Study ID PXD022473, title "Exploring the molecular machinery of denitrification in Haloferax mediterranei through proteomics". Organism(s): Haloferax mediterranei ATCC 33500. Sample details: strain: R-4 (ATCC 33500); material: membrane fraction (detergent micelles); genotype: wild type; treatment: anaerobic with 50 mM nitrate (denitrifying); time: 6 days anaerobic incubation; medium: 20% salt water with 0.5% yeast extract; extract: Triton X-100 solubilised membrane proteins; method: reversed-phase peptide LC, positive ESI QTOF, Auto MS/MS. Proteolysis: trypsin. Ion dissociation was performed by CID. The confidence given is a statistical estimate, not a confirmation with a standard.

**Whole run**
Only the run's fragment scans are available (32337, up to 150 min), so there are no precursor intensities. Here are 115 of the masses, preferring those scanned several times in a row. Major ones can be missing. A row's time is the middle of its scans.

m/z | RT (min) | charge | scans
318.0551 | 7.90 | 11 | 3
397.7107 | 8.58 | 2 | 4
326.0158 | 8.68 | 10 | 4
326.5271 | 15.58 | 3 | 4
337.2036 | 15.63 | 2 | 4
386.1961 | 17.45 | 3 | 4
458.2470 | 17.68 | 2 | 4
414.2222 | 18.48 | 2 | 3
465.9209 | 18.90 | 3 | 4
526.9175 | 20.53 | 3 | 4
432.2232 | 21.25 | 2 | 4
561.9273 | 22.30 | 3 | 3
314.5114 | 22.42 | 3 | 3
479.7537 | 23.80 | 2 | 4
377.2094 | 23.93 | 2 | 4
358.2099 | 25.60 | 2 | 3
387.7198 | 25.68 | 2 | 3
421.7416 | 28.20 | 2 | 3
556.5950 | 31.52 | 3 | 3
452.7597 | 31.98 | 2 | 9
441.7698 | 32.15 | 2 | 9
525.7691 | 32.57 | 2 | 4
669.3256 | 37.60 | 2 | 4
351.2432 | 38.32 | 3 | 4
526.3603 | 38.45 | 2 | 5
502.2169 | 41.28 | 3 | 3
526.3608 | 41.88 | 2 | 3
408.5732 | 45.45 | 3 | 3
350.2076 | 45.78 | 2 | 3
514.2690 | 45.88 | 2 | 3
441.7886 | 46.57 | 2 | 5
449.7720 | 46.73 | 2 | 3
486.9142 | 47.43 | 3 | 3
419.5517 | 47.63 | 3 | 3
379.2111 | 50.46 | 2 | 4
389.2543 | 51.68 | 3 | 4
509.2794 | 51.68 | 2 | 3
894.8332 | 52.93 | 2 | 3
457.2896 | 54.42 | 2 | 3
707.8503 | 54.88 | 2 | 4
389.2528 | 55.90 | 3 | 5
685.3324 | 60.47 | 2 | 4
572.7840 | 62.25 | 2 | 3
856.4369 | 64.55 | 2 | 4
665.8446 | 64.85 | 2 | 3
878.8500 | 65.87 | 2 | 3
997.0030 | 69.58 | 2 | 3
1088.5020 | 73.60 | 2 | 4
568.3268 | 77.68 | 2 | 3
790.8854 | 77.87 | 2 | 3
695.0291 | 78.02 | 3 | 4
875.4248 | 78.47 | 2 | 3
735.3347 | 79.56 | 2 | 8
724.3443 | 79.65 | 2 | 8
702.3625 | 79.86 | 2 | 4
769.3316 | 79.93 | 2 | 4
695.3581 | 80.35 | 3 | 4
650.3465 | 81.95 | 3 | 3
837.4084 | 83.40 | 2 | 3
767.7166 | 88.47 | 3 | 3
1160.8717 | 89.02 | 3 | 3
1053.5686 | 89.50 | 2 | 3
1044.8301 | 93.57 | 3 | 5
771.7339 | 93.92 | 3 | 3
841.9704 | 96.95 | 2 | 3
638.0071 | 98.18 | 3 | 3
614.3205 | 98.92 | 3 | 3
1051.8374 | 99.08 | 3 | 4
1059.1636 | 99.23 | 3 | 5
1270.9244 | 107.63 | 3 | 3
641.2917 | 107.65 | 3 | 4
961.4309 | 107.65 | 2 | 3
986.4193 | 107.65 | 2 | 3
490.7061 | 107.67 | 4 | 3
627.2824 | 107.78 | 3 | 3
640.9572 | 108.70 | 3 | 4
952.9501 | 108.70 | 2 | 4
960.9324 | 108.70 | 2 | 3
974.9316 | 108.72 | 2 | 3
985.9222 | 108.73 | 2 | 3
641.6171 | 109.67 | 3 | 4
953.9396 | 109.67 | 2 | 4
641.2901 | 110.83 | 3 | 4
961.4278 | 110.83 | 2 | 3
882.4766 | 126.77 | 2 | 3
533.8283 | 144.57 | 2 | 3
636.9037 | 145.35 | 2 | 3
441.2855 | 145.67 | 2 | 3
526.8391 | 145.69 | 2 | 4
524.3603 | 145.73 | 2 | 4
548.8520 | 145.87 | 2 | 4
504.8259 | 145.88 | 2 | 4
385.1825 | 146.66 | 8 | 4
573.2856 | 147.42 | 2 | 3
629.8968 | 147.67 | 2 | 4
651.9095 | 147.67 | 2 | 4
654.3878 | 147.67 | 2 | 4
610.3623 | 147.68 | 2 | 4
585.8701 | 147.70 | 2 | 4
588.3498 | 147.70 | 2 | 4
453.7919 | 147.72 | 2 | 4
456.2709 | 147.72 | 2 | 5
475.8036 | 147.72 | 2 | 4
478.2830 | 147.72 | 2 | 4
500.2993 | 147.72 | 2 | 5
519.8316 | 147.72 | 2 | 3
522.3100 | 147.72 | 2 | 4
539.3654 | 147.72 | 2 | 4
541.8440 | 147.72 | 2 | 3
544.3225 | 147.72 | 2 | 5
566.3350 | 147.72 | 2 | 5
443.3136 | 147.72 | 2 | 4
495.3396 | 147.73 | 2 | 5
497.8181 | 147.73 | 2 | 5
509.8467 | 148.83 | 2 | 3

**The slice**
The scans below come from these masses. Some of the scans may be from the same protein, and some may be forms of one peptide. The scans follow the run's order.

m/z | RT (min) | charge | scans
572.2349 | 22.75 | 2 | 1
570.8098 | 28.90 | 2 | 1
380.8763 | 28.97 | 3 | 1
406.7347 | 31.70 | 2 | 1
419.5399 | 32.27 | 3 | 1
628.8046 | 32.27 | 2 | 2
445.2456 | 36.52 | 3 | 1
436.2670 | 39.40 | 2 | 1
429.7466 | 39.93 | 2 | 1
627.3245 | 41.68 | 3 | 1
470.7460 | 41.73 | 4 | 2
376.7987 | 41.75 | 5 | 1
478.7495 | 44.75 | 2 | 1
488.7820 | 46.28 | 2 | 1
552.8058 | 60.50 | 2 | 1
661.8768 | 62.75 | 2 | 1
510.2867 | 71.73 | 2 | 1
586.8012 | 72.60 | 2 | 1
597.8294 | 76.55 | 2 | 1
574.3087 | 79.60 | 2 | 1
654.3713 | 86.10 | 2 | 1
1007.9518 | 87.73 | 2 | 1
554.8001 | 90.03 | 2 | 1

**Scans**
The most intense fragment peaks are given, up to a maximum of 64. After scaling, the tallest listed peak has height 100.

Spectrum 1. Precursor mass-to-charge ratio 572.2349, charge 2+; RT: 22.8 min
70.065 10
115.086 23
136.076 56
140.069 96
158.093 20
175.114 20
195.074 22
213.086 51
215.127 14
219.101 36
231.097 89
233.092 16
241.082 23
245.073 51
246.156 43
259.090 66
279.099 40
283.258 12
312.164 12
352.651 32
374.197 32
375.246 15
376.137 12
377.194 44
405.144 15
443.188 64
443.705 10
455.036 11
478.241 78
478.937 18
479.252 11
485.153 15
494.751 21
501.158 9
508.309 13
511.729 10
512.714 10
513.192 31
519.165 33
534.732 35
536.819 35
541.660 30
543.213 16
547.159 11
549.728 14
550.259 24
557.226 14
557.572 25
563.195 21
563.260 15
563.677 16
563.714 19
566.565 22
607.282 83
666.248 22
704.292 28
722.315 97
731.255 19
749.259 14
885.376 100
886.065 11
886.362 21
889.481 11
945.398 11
Candidates, best first:
* EEYDETMAR (99%)
Source protein: Abhydrolase domain-containing 18 (HFX_1776, I3R5H1)
Explained peaks:
136.08 imm Y
158.09 y1-NH3
231.10 a2
233.09 int(TM)
241.08 b2-H2O
245.07 int(DE)
246.16 y2
259.09 b2
352.65 y6-H2O(2+)
377.19 y3
443.19 y7(2+)
478.24 y4
519.17 b4-H2O
563.71 precursor-NH3(2+)
607.28 y5
704.29 y6-H2O
722.32 y6
749.26 b6-H2O
885.38 y7

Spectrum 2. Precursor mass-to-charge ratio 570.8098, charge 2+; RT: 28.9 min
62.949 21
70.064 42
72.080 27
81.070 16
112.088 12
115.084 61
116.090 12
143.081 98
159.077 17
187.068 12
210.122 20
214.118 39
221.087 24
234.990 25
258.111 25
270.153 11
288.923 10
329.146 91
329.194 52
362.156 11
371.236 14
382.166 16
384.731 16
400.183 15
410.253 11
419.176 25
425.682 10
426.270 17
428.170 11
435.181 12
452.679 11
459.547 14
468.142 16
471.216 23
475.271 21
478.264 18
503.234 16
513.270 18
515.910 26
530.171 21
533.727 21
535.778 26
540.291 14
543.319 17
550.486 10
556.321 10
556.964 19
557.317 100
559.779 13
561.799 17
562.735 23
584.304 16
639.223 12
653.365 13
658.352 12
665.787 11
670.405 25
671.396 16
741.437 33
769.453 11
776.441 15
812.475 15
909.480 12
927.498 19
Candidates, best first:
* AAADAALGK[+43.0058]GPR (90%)
Source protein: Abhydrolase domain-containing 18 (HFX_1776, I3R5H1)
Explained peaks:
70.06 imm P
112.09 imm R-NH3
143.08 b2
214.12 b3
258.11 int(AAD)
329.15 b4
329.19 y3
382.17 b5-H2O
400.18 b5
471.22 b6
540.29 y5-NH3
557.32 y5
561.80 precursor-H2O(2+)
584.30 b7
653.37 y6-NH3
670.41 y6
741.44 y7
812.48 y8
909.48 y9-H2O
927.50 y9

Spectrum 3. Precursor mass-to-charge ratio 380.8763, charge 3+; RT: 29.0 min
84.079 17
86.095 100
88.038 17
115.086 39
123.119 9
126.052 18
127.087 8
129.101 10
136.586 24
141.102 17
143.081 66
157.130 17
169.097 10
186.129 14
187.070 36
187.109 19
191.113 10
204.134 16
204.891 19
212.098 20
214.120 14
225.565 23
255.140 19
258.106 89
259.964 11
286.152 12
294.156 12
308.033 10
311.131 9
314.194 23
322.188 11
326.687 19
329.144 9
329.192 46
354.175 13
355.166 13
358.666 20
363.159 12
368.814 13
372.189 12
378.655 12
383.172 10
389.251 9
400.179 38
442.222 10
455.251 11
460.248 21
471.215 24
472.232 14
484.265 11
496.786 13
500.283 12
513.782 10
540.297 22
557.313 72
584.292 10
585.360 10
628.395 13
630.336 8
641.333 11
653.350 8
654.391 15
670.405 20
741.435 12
The same neutral mass as scan 2, at another charge and at about the same time. Recurring here: scan 2's b4, b5, b6, b7, y3, y5, y6 and y7.
Candidates, best first:
* AAADAALGK[+43.0058]GPR (90%)
Source protein: Abhydrolase domain-containing 18 (HFX_1776, I3R5H1)
Explained peaks:
86.10 imm L/I
88.04 imm D
115.09 a2
143.08 b2
187.07 int(AD)
214.12 b3
255.14 y2-NH3
258.11 int(AAD)
286.15 int(GK[+43.0058]G)
311.13 b4-H2O
329.14 b4
329.19 y3
372.19 a5
400.18 b5
455.25 y9-H2O(2+)
471.22 b6
540.30 y5-NH3
557.31 y5
584.29 b7
641.33 b8
670.41 y6
741.44 y7

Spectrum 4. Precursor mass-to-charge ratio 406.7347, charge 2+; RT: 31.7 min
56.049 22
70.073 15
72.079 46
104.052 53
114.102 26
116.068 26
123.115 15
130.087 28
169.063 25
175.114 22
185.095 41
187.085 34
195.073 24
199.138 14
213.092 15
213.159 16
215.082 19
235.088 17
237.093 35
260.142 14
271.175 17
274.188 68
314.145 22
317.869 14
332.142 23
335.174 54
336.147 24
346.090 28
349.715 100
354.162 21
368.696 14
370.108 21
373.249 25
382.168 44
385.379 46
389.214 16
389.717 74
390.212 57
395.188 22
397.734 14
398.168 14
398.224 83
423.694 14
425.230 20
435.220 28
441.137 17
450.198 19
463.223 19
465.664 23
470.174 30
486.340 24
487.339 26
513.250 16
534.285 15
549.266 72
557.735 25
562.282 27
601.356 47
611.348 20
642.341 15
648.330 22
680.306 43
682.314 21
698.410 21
Candidates, best first:
* NPDLVVR (85%)
* something unlisted (15%)
Source protein: Matrixin (HFX_1903, I3R5U0)
Explained peaks:
72.08 imm V
195.07 b2-NH3
274.19 y2
349.72 y6(2+)
373.25 y3
397.73 precursor-H2O(2+)
398.22 precursor-NH3(2+)
486.34 y4
601.36 y5
698.41 y6

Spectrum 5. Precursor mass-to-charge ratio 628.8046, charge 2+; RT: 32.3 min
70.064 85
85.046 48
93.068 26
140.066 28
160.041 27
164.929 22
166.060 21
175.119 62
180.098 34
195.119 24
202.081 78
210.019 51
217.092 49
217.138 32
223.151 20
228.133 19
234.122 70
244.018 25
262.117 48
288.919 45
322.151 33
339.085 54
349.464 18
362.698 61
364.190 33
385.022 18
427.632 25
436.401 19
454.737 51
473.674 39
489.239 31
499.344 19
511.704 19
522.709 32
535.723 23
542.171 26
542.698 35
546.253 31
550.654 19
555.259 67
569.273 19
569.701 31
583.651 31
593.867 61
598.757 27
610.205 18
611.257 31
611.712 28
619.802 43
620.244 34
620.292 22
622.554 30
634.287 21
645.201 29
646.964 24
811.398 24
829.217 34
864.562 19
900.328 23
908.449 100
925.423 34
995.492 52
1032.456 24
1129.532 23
Candidates, best first:
* FNSPSPHLSDR (95%)
Source protein: Abhydrolase domain-containing 18 (HFX_1776, I3R5H1)
Explained peaks:
70.06 imm P
175.12 y1
234.12 a2
262.12 b2
322.15 int(SPH)
362.70 y6(2+)
454.74 y8(2+)
489.24 y9-H2O(2+)
619.80 precursor-H2O(2+)
620.29 precursor-NH3(2+)
811.40 y7
908.45 y8
995.49 y9

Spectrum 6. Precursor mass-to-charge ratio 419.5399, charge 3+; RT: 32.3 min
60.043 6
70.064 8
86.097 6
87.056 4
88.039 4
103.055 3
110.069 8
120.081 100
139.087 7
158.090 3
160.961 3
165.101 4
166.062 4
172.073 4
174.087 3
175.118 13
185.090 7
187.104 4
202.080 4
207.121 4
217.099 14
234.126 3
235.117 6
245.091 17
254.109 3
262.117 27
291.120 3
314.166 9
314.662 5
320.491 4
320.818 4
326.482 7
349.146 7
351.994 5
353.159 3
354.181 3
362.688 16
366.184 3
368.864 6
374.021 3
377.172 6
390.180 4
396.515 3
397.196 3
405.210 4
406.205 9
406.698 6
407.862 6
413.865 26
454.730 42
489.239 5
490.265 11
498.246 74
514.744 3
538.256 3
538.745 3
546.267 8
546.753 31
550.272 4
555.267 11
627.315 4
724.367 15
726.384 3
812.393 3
Same neutral mass as scan 5, in a different charge state and at about the same time. Recurring here: that scan's b2, y1, y6(2+) and y8(2+).
Candidates, best first:
* FNSPSPHLSDR (99%)
Source protein: Abhydrolase domain-containing 18 (HFX_1776, I3R5H1)
Explained peaks:
60.04 imm S
70.06 imm P
86.10 imm L/I
87.06 imm N
88.04 imm D
110.07 imm H
120.08 imm F
158.09 y1-NH3
174.09 int(NS-CO)
175.12 y1
185.09 int(SP)
202.08 int(NS)
207.12 int(PH-CO)
234.13 a2
235.12 int(PH)
245.09 b2-NH3
262.12 b2
314.17 y5(2+)
349.15 b3
354.18 y6-NH3(2+)
362.69 y6(2+)
377.17 y3
397.20 y7-H2O(2+)
406.21 y7(2+)
413.87 precursor-NH3(3+)
454.73 y8(2+)
489.24 y9-H2O(2+)
490.27 y4
498.25 y9(2+)
546.27 y10-H2O(2+)
546.75 y10-NH3(2+)
555.27 y10(2+)
627.32 y5
724.37 y6

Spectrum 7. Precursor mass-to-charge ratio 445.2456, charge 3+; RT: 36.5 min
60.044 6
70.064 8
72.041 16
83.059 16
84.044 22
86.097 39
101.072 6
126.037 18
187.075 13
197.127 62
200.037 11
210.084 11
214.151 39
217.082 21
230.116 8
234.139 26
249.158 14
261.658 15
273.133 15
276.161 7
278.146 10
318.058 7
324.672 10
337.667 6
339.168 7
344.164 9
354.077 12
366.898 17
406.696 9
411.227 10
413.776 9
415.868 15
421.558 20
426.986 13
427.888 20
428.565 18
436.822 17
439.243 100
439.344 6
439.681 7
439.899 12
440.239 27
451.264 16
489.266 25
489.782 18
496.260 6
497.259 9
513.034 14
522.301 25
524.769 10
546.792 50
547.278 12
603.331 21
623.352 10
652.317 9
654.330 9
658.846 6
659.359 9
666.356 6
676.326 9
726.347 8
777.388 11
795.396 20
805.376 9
Candidates, best first:
* QIDRPTTAYIR (99%)
Source protein: Matrixin (HFX_1903, I3R5U0)
Explained peaks:
70.06 imm P
84.04 imm Q-NH3
86.10 imm L/I
101.07 a1
214.15 a2
261.66 y4(2+)
339.17 b3-H2O
411.23 y7(2+)
439.24 precursor-H2O(3+)
451.26 y3
522.30 y4
546.79 y9(2+)
603.33 y10(2+)
623.35 y5
795.40 b7-NH3

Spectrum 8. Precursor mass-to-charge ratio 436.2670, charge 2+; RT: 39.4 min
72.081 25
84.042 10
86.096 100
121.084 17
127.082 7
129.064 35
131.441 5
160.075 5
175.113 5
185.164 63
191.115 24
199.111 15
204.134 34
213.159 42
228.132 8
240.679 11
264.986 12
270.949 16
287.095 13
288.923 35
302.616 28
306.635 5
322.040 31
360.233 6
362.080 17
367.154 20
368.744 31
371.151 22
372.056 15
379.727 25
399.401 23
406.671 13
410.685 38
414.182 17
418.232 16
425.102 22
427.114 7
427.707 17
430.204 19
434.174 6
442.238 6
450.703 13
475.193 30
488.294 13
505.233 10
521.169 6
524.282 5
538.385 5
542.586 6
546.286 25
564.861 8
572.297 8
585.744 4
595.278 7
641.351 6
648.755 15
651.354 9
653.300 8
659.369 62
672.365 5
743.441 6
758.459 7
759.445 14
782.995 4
Candidates, best first:
* IVILNDGK (45%)
* something unlisted (55%)
Source protein: ABC-type D-xylose/L-arabinose transporter (msmK, I3RAQ6), if the peptide is right
Explained peaks:
72.08 imm V
86.10 imm L/I
185.16 a2
204.13 y2
213.16 b2
379.73 y7(2+)
546.29 y5
659.37 y6

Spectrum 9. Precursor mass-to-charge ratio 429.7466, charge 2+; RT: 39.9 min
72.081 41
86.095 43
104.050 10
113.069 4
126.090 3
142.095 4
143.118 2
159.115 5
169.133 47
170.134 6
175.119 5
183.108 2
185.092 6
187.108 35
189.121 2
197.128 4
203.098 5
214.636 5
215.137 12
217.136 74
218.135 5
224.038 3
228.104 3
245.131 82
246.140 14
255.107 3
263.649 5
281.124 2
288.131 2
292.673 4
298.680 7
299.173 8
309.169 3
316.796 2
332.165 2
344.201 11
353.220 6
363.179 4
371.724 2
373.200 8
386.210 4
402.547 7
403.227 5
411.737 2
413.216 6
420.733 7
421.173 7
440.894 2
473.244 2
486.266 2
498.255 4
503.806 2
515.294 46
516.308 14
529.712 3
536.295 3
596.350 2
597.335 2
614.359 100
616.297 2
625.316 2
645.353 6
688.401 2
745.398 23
Candidates, best first:
* LMVSPVGR (98%)
Source protein: Abhydrolase domain-containing 18 (HFX_1776, I3R5H1)
Explained peaks:
72.08 imm V
86.10 imm L/I
104.05 imm M
169.13 int(PV-CO)
175.12 y1
185.09 int(SP)
187.11 int(VS)
197.13 int(PV)
214.64 y4(2+)
217.14 a2
245.13 b2
298.68 y6-H2O(2+)
299.17 y6-NH3(2+)
344.20 b3
373.20 y7(2+)
413.22 b4-H2O
515.29 y5
596.35 y6-H2O
597.34 y6-NH3
614.36 y6
745.40 y7

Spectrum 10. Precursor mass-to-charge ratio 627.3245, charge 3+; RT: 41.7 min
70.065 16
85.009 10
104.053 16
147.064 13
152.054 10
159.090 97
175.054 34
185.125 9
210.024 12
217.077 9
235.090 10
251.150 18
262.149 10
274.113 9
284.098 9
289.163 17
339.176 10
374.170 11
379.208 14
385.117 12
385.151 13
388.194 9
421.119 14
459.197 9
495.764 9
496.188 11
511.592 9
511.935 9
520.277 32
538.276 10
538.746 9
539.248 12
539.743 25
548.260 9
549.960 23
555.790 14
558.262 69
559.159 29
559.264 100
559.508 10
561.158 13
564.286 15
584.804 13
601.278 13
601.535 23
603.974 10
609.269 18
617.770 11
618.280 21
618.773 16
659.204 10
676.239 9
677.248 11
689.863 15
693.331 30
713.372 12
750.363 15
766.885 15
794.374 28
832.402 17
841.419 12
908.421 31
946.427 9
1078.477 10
Candidates, best first:
* AYLHEVGAPPAPHLHDR (90%)
Source protein: Abhydrolase domain-containing 18 (HFX_1776, I3R5H1)
Explained peaks:
70.07 imm P
339.18 y5(2+)
511.59 y14(3+)
520.28 y9(2+)
555.79 y10(2+)
713.37 b6
766.89 y14(2+)
841.42 b8
Likely interfering peptide: ASWNTENAGFR (2+, m/z 626.79): y3 379.21, b4 459.20, y5 564.29, y6 693.33, y7 794.37, y8 908.42

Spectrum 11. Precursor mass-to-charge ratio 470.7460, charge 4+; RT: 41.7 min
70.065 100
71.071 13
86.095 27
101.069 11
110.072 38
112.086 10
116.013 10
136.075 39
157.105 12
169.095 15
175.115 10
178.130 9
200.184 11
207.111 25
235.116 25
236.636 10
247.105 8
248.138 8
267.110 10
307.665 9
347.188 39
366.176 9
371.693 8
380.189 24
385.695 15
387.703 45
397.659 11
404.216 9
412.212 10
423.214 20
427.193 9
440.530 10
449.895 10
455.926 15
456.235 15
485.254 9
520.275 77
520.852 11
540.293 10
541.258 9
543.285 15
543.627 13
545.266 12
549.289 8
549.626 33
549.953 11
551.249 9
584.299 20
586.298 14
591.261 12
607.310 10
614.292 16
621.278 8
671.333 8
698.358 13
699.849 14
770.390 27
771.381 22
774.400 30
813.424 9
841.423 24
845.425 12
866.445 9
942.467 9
Candidates, best first:
* AYLHEVGAPPAPHLHDR (99%)
Source protein: Abhydrolase domain-containing 18 (HFX_1776, I3R5H1)
Explained peaks:
70.07 imm P
86.10 imm L/I
110.07 imm H
112.09 imm R-NH3
136.08 imm Y
207.11 a2
267.11 int(HE)
347.19 y9(3+)
366.18 int(HEV)
385.70 b7(2+)
387.70 y6(2+)
412.21 b8-H2O(2+)
485.25 b4
520.28 y9(2+)
540.29 y4
549.29 y15(3+)
584.30 y11(2+)
586.30 a5
614.29 b5
698.36 y13(2+)
770.39 b7
774.40 y6
813.42 a8
841.42 b8
845.43 y7

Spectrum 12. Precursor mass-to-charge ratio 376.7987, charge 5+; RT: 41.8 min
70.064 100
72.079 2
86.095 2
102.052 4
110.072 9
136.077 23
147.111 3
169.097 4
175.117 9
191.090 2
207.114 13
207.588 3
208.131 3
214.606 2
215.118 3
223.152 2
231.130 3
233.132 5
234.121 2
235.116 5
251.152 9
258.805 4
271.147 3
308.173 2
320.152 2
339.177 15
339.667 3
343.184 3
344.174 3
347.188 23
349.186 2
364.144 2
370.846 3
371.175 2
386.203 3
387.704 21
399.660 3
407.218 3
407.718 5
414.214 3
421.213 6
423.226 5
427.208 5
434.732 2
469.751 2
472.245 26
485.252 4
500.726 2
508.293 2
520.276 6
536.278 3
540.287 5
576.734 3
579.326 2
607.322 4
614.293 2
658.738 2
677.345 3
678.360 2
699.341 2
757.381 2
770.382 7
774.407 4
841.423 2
The same neutral mass as scan 11, in a different charge state and at about the same time. Shared peaks include that scan's b5, b7, b8, y4, y6, y6(2+), y9(2+) and y9(3+).
Candidates, best first:
* AYLHEVGAPPAPHLHDR (99%)
Source protein: Abhydrolase domain-containing 18 (HFX_1776, I3R5H1)
Explained peaks:
70.06 imm P
72.08 imm V
86.10 imm L/I
110.07 imm H
136.08 imm Y
169.10 int(AP)
175.12 y1
207.11 a2
234.12 b4-H2O(2+)
251.15 int(LH)
258.81 y6(3+)
339.18 y5(2+)
347.19 y9(3+)
387.70 y6(2+)
414.21 y7-H2O(2+)
421.21 b8(2+)
423.23 y7(2+)
427.21 y3
485.25 b4
520.28 y9(2+)
540.29 y4
614.29 b5
677.35 y5
757.38 y6-NH3
770.38 b7
774.41 y6
841.42 b8

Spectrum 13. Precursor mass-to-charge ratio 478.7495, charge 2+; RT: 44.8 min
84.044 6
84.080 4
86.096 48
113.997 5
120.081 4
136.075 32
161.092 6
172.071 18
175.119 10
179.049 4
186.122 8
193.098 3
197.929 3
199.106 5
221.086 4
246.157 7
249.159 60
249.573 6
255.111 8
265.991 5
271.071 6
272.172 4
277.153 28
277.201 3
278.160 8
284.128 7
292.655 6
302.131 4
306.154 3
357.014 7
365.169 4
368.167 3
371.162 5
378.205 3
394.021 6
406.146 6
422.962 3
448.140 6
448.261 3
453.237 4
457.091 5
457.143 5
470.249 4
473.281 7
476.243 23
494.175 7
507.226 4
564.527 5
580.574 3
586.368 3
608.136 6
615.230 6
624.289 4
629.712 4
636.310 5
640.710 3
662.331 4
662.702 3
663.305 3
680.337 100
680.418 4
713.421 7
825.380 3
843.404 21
Candidates, best first:
* LYGFTEAR (90%)
Source protein: Abhydrolase domain-containing 18 (HFX_1776, I3R5H1)
Explained peaks:
84.04 imm E-H2O
86.10 imm L/I
120.08 imm F
136.08 imm Y
175.12 y1
246.16 y2
249.16 a2
277.15 b2
476.24 y4
662.33 y6-H2O
663.31 y6-NH3
680.34 y6
825.38 y7-H2O
843.40 y7

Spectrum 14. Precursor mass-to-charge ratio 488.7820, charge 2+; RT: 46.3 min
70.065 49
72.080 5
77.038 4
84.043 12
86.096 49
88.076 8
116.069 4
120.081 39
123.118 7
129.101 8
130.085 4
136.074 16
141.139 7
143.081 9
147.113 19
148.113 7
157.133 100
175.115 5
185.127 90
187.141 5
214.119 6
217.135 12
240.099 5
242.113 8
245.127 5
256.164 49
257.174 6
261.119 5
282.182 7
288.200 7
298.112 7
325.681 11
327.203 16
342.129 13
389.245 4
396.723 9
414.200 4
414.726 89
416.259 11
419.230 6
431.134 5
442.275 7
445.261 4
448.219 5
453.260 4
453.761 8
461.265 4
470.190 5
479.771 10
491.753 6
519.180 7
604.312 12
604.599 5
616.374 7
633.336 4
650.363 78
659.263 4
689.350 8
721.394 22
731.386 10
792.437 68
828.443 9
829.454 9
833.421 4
Candidates, best first:
* ALAAYAQLR (99%)
Source protein: Abhydrolase domain-containing 18 (HFX_1776, I3R5H1)
Explained peaks:
84.04 imm Q-NH3
86.10 imm L/I
136.07 imm Y
143.08 int(AA)
157.13 a2
175.12 y1
185.13 b2
256.16 b3
288.20 y2
325.68 y5(2+)
327.20 b4
396.72 y7(2+)
416.26 y3
419.23 int(LAAY)
453.26 y8(2+)
479.77 precursor-H2O(2+)
633.34 y5-NH3
650.36 y5
689.35 b7
721.39 y6
792.44 y7

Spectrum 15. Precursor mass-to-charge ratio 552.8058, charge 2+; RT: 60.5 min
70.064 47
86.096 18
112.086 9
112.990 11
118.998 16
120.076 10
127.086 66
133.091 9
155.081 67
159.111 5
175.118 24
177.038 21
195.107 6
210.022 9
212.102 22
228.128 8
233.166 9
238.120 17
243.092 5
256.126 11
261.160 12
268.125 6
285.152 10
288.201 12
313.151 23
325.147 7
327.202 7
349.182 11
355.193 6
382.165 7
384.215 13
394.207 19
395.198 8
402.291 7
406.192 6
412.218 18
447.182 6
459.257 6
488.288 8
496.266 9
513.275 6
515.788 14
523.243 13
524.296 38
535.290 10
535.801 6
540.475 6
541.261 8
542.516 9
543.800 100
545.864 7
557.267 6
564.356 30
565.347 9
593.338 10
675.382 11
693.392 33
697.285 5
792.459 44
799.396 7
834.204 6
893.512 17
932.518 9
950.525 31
Candidates, best first:
* GPGTVEYLLR (99%)
Source protein: Abhydrolase domain-containing 18 (HFX_1776, I3R5H1)
Explained peaks:
70.06 imm P
86.10 imm L/I
112.09 imm R-NH3
127.09 a2
155.08 b2
175.12 y1
212.10 b3
238.12 int(PGT-H2O)
256.13 int(PGT)
285.15 a4
288.20 y2
313.15 b4
394.21 b5-H2O
412.22 b5
515.79 y9-NH3(2+)
523.24 b6-H2O
524.30 y9(2+)
541.26 b6
543.80 precursor-H2O(2+)
564.36 y4
675.38 y5-H2O
693.39 y5
792.46 y6
799.40 b8-H2O
893.51 y7
932.52 y8-H2O
950.53 y8

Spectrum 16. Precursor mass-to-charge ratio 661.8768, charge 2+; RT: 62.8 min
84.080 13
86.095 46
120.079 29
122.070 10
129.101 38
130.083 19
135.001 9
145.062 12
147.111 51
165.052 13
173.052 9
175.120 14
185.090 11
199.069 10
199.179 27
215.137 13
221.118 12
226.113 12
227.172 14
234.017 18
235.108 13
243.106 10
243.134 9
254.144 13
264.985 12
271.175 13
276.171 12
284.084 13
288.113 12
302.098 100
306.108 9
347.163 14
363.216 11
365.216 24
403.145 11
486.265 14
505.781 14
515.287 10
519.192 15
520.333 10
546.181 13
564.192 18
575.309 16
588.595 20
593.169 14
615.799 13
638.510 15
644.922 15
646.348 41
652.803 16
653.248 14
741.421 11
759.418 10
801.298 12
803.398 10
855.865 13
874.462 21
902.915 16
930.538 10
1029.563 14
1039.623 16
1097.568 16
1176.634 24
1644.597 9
Candidates, best first:
* LLTTRPFEAFK (90%)
Source protein: Abhydrolase domain-containing 18 (HFX_1776, I3R5H1)
Explained peaks:
84.08 imm K-NH3
86.10 imm L/I
120.08 imm F
129.10 y1-H2O
130.08 y1-NH3
147.11 y1
199.18 a2
227.17 b2
276.17 y2-H2O
365.22 y3
515.29 b9(2+)
1029.56 b9
1176.63 b10

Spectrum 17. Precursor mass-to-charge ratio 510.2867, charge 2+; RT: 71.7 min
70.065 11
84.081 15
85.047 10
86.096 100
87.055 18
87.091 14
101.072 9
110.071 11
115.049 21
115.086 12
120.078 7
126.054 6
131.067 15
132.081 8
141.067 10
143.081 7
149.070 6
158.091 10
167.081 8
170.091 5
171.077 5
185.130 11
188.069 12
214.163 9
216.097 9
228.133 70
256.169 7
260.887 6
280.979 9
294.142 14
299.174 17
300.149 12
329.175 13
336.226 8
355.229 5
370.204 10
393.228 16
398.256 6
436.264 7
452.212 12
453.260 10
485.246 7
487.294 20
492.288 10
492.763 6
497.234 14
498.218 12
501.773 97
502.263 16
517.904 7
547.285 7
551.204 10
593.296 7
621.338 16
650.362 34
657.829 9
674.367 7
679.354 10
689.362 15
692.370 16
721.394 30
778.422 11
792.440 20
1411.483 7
Relative to scan 14, this peptide measures about 43.01 Da heavier. The peaks in common include that scan's y5, y6, y7 and y8(2+). Shifted by that mass: scan 14's b2 to 228.13, b3 to 299.17, b4 to 370.20.
Candidates, best first:
* [+43.0058]-ALAAYAQLR (85%)
* something unlisted (15%)
Source protein: Abhydrolase domain-containing 18 (HFX_1776, I3R5H1)
Explained peaks:
86.10 imm L/I
87.06 a1
115.05 b1
115.09 int(AA-CO)
143.08 int(AA)
158.09 y1-NH3
228.13 b2
299.17 b3
370.20 b4
453.26 y8(2+)
487.29 y4
501.77 precursor-NH3(2+)
650.36 y5
721.39 y6
792.44 y7

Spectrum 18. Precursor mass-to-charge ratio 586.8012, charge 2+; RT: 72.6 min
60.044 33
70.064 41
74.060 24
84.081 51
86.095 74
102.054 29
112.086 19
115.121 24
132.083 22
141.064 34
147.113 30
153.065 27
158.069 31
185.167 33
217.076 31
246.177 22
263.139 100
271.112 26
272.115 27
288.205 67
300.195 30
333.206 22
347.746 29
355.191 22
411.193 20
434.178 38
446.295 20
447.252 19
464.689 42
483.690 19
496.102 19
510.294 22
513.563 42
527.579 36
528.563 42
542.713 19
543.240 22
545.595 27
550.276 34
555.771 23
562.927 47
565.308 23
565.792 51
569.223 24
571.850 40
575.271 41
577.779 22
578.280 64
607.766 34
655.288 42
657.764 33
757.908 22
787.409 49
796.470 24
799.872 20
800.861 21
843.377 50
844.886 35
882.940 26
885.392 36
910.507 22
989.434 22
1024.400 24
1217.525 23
Candidates, best first: none found

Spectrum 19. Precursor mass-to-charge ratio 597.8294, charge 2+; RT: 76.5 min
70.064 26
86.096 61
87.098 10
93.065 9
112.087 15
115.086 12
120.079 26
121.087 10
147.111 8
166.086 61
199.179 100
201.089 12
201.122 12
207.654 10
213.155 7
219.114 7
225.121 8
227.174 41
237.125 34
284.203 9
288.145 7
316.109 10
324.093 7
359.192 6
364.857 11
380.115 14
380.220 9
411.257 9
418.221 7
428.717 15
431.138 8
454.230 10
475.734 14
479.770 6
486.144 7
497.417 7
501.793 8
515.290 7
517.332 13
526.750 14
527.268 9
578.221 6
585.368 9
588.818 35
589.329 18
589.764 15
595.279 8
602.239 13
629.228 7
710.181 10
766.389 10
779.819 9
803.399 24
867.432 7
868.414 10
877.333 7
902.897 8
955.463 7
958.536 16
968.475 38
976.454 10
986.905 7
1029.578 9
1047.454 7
Compared with scan 16, this peptide measures about 128.09 Da lighter. Recurring here: scan 16's b2, b9 and b9(2+). Shifted by that mass: that scan's y3 to 237.13 (y2 here).
Candidates, best first:
* LLTTRPFEAF (99%)
Source protein: Abhydrolase domain-containing 18 (HFX_1776, I3R5H1)
Explained peaks:
70.06 imm P
86.10 imm L/I
87.10 imm L/I M+1
112.09 imm R-NH3
120.08 imm F
166.09 y1
199.18 a2
201.09 int(EA)
219.11 y2-H2O
227.17 b2
237.13 y2
411.26 b4-H2O
475.73 y8-H2O(2+)
479.77 b8(2+)
515.29 b9(2+)
585.37 b5
588.82 precursor-H2O(2+)
766.39 y6
867.43 y7
958.54 b8
968.48 y8
1029.58 b9

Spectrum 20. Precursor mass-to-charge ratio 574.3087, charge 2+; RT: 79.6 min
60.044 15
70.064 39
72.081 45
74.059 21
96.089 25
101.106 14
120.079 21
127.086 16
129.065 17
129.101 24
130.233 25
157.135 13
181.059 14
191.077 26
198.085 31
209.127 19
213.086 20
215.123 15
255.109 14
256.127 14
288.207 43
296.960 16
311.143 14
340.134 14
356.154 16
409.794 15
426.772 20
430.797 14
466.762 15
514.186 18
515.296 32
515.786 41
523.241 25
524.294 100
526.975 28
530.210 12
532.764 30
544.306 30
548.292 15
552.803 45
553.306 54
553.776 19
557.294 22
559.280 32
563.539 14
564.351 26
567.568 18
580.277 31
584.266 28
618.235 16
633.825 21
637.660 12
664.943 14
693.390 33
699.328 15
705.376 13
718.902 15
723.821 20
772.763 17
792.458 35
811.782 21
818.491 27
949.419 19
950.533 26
Against scan 15, the neutral mass is about 43.01 Da heavier. Recurring here: that scan's y2, y4, y5, y6, y8 and y9(2+). Moved by the same mass: scan 15's b2 to 198.09, b3 to 255.11, b4 to 356.15, b6 to 584.27.
Candidates, best first:
* [+43.0058]-GPGTVEYLLR (90%)
Source protein: Abhydrolase domain-containing 18 (HFX_1776, I3R5H1)
Explained peaks:
70.06 imm P
72.08 imm V
74.06 imm T
198.09 b2
255.11 b3
256.13 int(PGT)
288.21 y2
356.15 b4
466.76 y8-H2O(2+)
515.30 y9-H2O(2+)
515.79 y9-NH3(2+)
524.29 y9(2+)
564.35 y4
584.27 b6
693.39 y5
792.46 y6
950.53 y8

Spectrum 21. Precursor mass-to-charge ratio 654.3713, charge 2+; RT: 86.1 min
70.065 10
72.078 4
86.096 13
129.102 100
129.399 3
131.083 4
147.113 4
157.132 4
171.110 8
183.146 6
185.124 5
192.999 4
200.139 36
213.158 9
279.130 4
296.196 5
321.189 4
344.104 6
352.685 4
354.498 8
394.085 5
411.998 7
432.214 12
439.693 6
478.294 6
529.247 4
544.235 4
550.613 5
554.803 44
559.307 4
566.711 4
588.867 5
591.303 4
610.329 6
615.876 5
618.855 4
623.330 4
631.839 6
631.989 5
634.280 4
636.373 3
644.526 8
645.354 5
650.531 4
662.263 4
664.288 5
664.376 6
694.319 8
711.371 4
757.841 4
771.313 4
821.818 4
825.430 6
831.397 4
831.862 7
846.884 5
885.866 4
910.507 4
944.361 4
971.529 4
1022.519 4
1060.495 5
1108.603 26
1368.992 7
Candidates, best first:
* AKPTDIFGFLAK (90%)
Source protein: Abhydrolase domain-containing 18 (HFX_1776, I3R5H1)
Explained peaks:
70.07 imm P
86.10 imm L/I
129.10 y1-H2O
147.11 y1
200.14 b2
478.29 y4
554.80 y10(2+)
610.33 y11-NH3(2+)
618.86 y11(2+)
645.35 precursor-H2O(2+)
910.51 y8
1108.60 y10

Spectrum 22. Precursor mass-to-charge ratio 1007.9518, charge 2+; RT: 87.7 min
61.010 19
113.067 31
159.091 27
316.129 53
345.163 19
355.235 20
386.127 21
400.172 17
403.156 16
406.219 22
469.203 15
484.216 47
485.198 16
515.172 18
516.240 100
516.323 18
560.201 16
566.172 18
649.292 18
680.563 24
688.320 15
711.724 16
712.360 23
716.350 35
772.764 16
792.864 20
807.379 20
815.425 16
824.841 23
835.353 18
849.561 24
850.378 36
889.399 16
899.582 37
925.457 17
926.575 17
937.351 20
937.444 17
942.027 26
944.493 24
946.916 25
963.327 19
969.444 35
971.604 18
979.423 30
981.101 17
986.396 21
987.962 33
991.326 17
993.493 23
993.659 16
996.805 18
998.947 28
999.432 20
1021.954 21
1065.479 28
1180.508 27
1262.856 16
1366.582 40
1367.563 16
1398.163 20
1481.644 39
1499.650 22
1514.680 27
Candidates, best first:
* WESVFWDGYESLPDER (90%)
Source protein: Abhydrolase domain-containing 18 (HFX_1776, I3R5H1)
Explained peaks:
159.09 imm W
316.13 b2
403.16 b3
484.22 b4-H2O
516.24 y4
649.29 b5
716.35 y6
850.38 y14(2+)
998.95 precursor-H2O(2+)
999.43 precursor-NH3(2+)
1065.48 y9
1180.51 y10
1366.58 y11
1481.64 b12-H2O
1499.65 b12

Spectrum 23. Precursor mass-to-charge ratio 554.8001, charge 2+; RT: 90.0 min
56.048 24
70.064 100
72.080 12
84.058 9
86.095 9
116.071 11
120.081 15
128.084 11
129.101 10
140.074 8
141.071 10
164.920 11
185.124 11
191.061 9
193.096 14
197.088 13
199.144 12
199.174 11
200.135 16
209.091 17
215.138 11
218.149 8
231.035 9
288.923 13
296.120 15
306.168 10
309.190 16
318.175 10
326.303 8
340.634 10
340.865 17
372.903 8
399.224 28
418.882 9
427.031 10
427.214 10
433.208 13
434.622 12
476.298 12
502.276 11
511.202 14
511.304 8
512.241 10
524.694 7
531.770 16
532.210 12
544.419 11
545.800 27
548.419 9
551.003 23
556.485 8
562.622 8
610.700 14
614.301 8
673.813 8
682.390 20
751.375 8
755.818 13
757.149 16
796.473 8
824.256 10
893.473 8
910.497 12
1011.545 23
Candidates, best first:
* PTDIFGFLAK (50%)
* something unlisted (50%)
Source protein: Abhydrolase domain-containing 18 (HFX_1776, I3R5H1), if the peptide is right
Explained peaks:
70.06 imm P
86.10 imm L/I
120.08 imm F
129.10 y1-H2O
218.15 y2
296.12 b3-H2O
399.22 a4
427.21 b4
433.21 int(DIFG)
545.80 precursor-H2O(2+)
682.39 y6
893.47 y8-NH3
910.50 y8
1011.55 y9

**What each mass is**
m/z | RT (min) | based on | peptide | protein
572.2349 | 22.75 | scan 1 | EEYDETMAR | Abhydrolase domain-containing 18 (I3R5H1)
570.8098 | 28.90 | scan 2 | AAADAALGK[+43.0058]GPR | Abhydrolase domain-containing 18 (I3R5H1)
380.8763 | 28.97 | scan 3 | AAADAALGK[+43.0058]GPR | Abhydrolase domain-containing 18 (I3R5H1)
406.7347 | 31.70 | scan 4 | NPDLVVR | Matrixin (I3R5U0)
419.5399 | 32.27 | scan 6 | FNSPSPHLSDR | Abhydrolase domain-containing 18 (I3R5H1)
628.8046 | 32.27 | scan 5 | FNSPSPHLSDR | Abhydrolase domain-containing 18 (I3R5H1)
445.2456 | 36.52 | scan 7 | QIDRPTTAYIR | Matrixin (I3R5U0)
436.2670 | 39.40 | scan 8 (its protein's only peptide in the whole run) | IVILNDGK (only a guess) | msmK, if the peptide is right (rests on one peptide)
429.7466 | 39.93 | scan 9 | LMVSPVGR | Abhydrolase domain-containing 18 (I3R5H1)
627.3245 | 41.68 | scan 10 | AYLHEVGAPPAPHLHDR | Abhydrolase domain-containing 18 (I3R5H1)
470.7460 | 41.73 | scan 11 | AYLHEVGAPPAPHLHDR | Abhydrolase domain-containing 18 (I3R5H1)
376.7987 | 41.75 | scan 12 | AYLHEVGAPPAPHLHDR | Abhydrolase domain-containing 18 (I3R5H1)
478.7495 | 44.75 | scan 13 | LYGFTEAR | Abhydrolase domain-containing 18 (I3R5H1)
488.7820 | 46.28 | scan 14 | ALAAYAQLR | Abhydrolase domain-containing 18 (I3R5H1)
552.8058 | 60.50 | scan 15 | GPGTVEYLLR | Abhydrolase domain-containing 18 (I3R5H1)
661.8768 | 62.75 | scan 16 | LLTTRPFEAFK | Abhydrolase domain-containing 18 (I3R5H1)
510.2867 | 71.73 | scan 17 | [+43.0058]-ALAAYAQLR | Abhydrolase domain-containing 18 (I3R5H1)
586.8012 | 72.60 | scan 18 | unlabelled | -
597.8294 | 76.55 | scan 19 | LLTTRPFEAF | Abhydrolase domain-containing 18 (I3R5H1)
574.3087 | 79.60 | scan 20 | [+43.0058]-GPGTVEYLLR | Abhydrolase domain-containing 18 (I3R5H1)
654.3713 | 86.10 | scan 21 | AKPTDIFGFLAK | Abhydrolase domain-containing 18 (I3R5H1)
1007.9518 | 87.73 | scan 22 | WESVFWDGYESLPDER | Abhydrolase domain-containing 18 (I3R5H1)
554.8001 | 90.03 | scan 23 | PTDIFGFLAK (only a guess) | Abhydrolase domain-containing 18 (I3R5H1), if the peptide is right

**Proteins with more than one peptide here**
- Scans 1, 2, 3, 5, 6, 9, 10, 11, 12, 13, 14, 15, 16, 17, 19, 20, 21 and 22: 12 peptides of Abhydrolase domain-containing 18 (HFX_1776, I3R5H1). These scans cover residues 19-37, 52-80, 84-117, 132-143, 174-181 and 197-217 of its 484 residues. Scan 23 may belong here too.
- Scans 4 and 7: 2 peptides of Matrixin (HFX_1903, I3R5U0). These scans cover residues 134-140 and 166-176 of its 371 residues.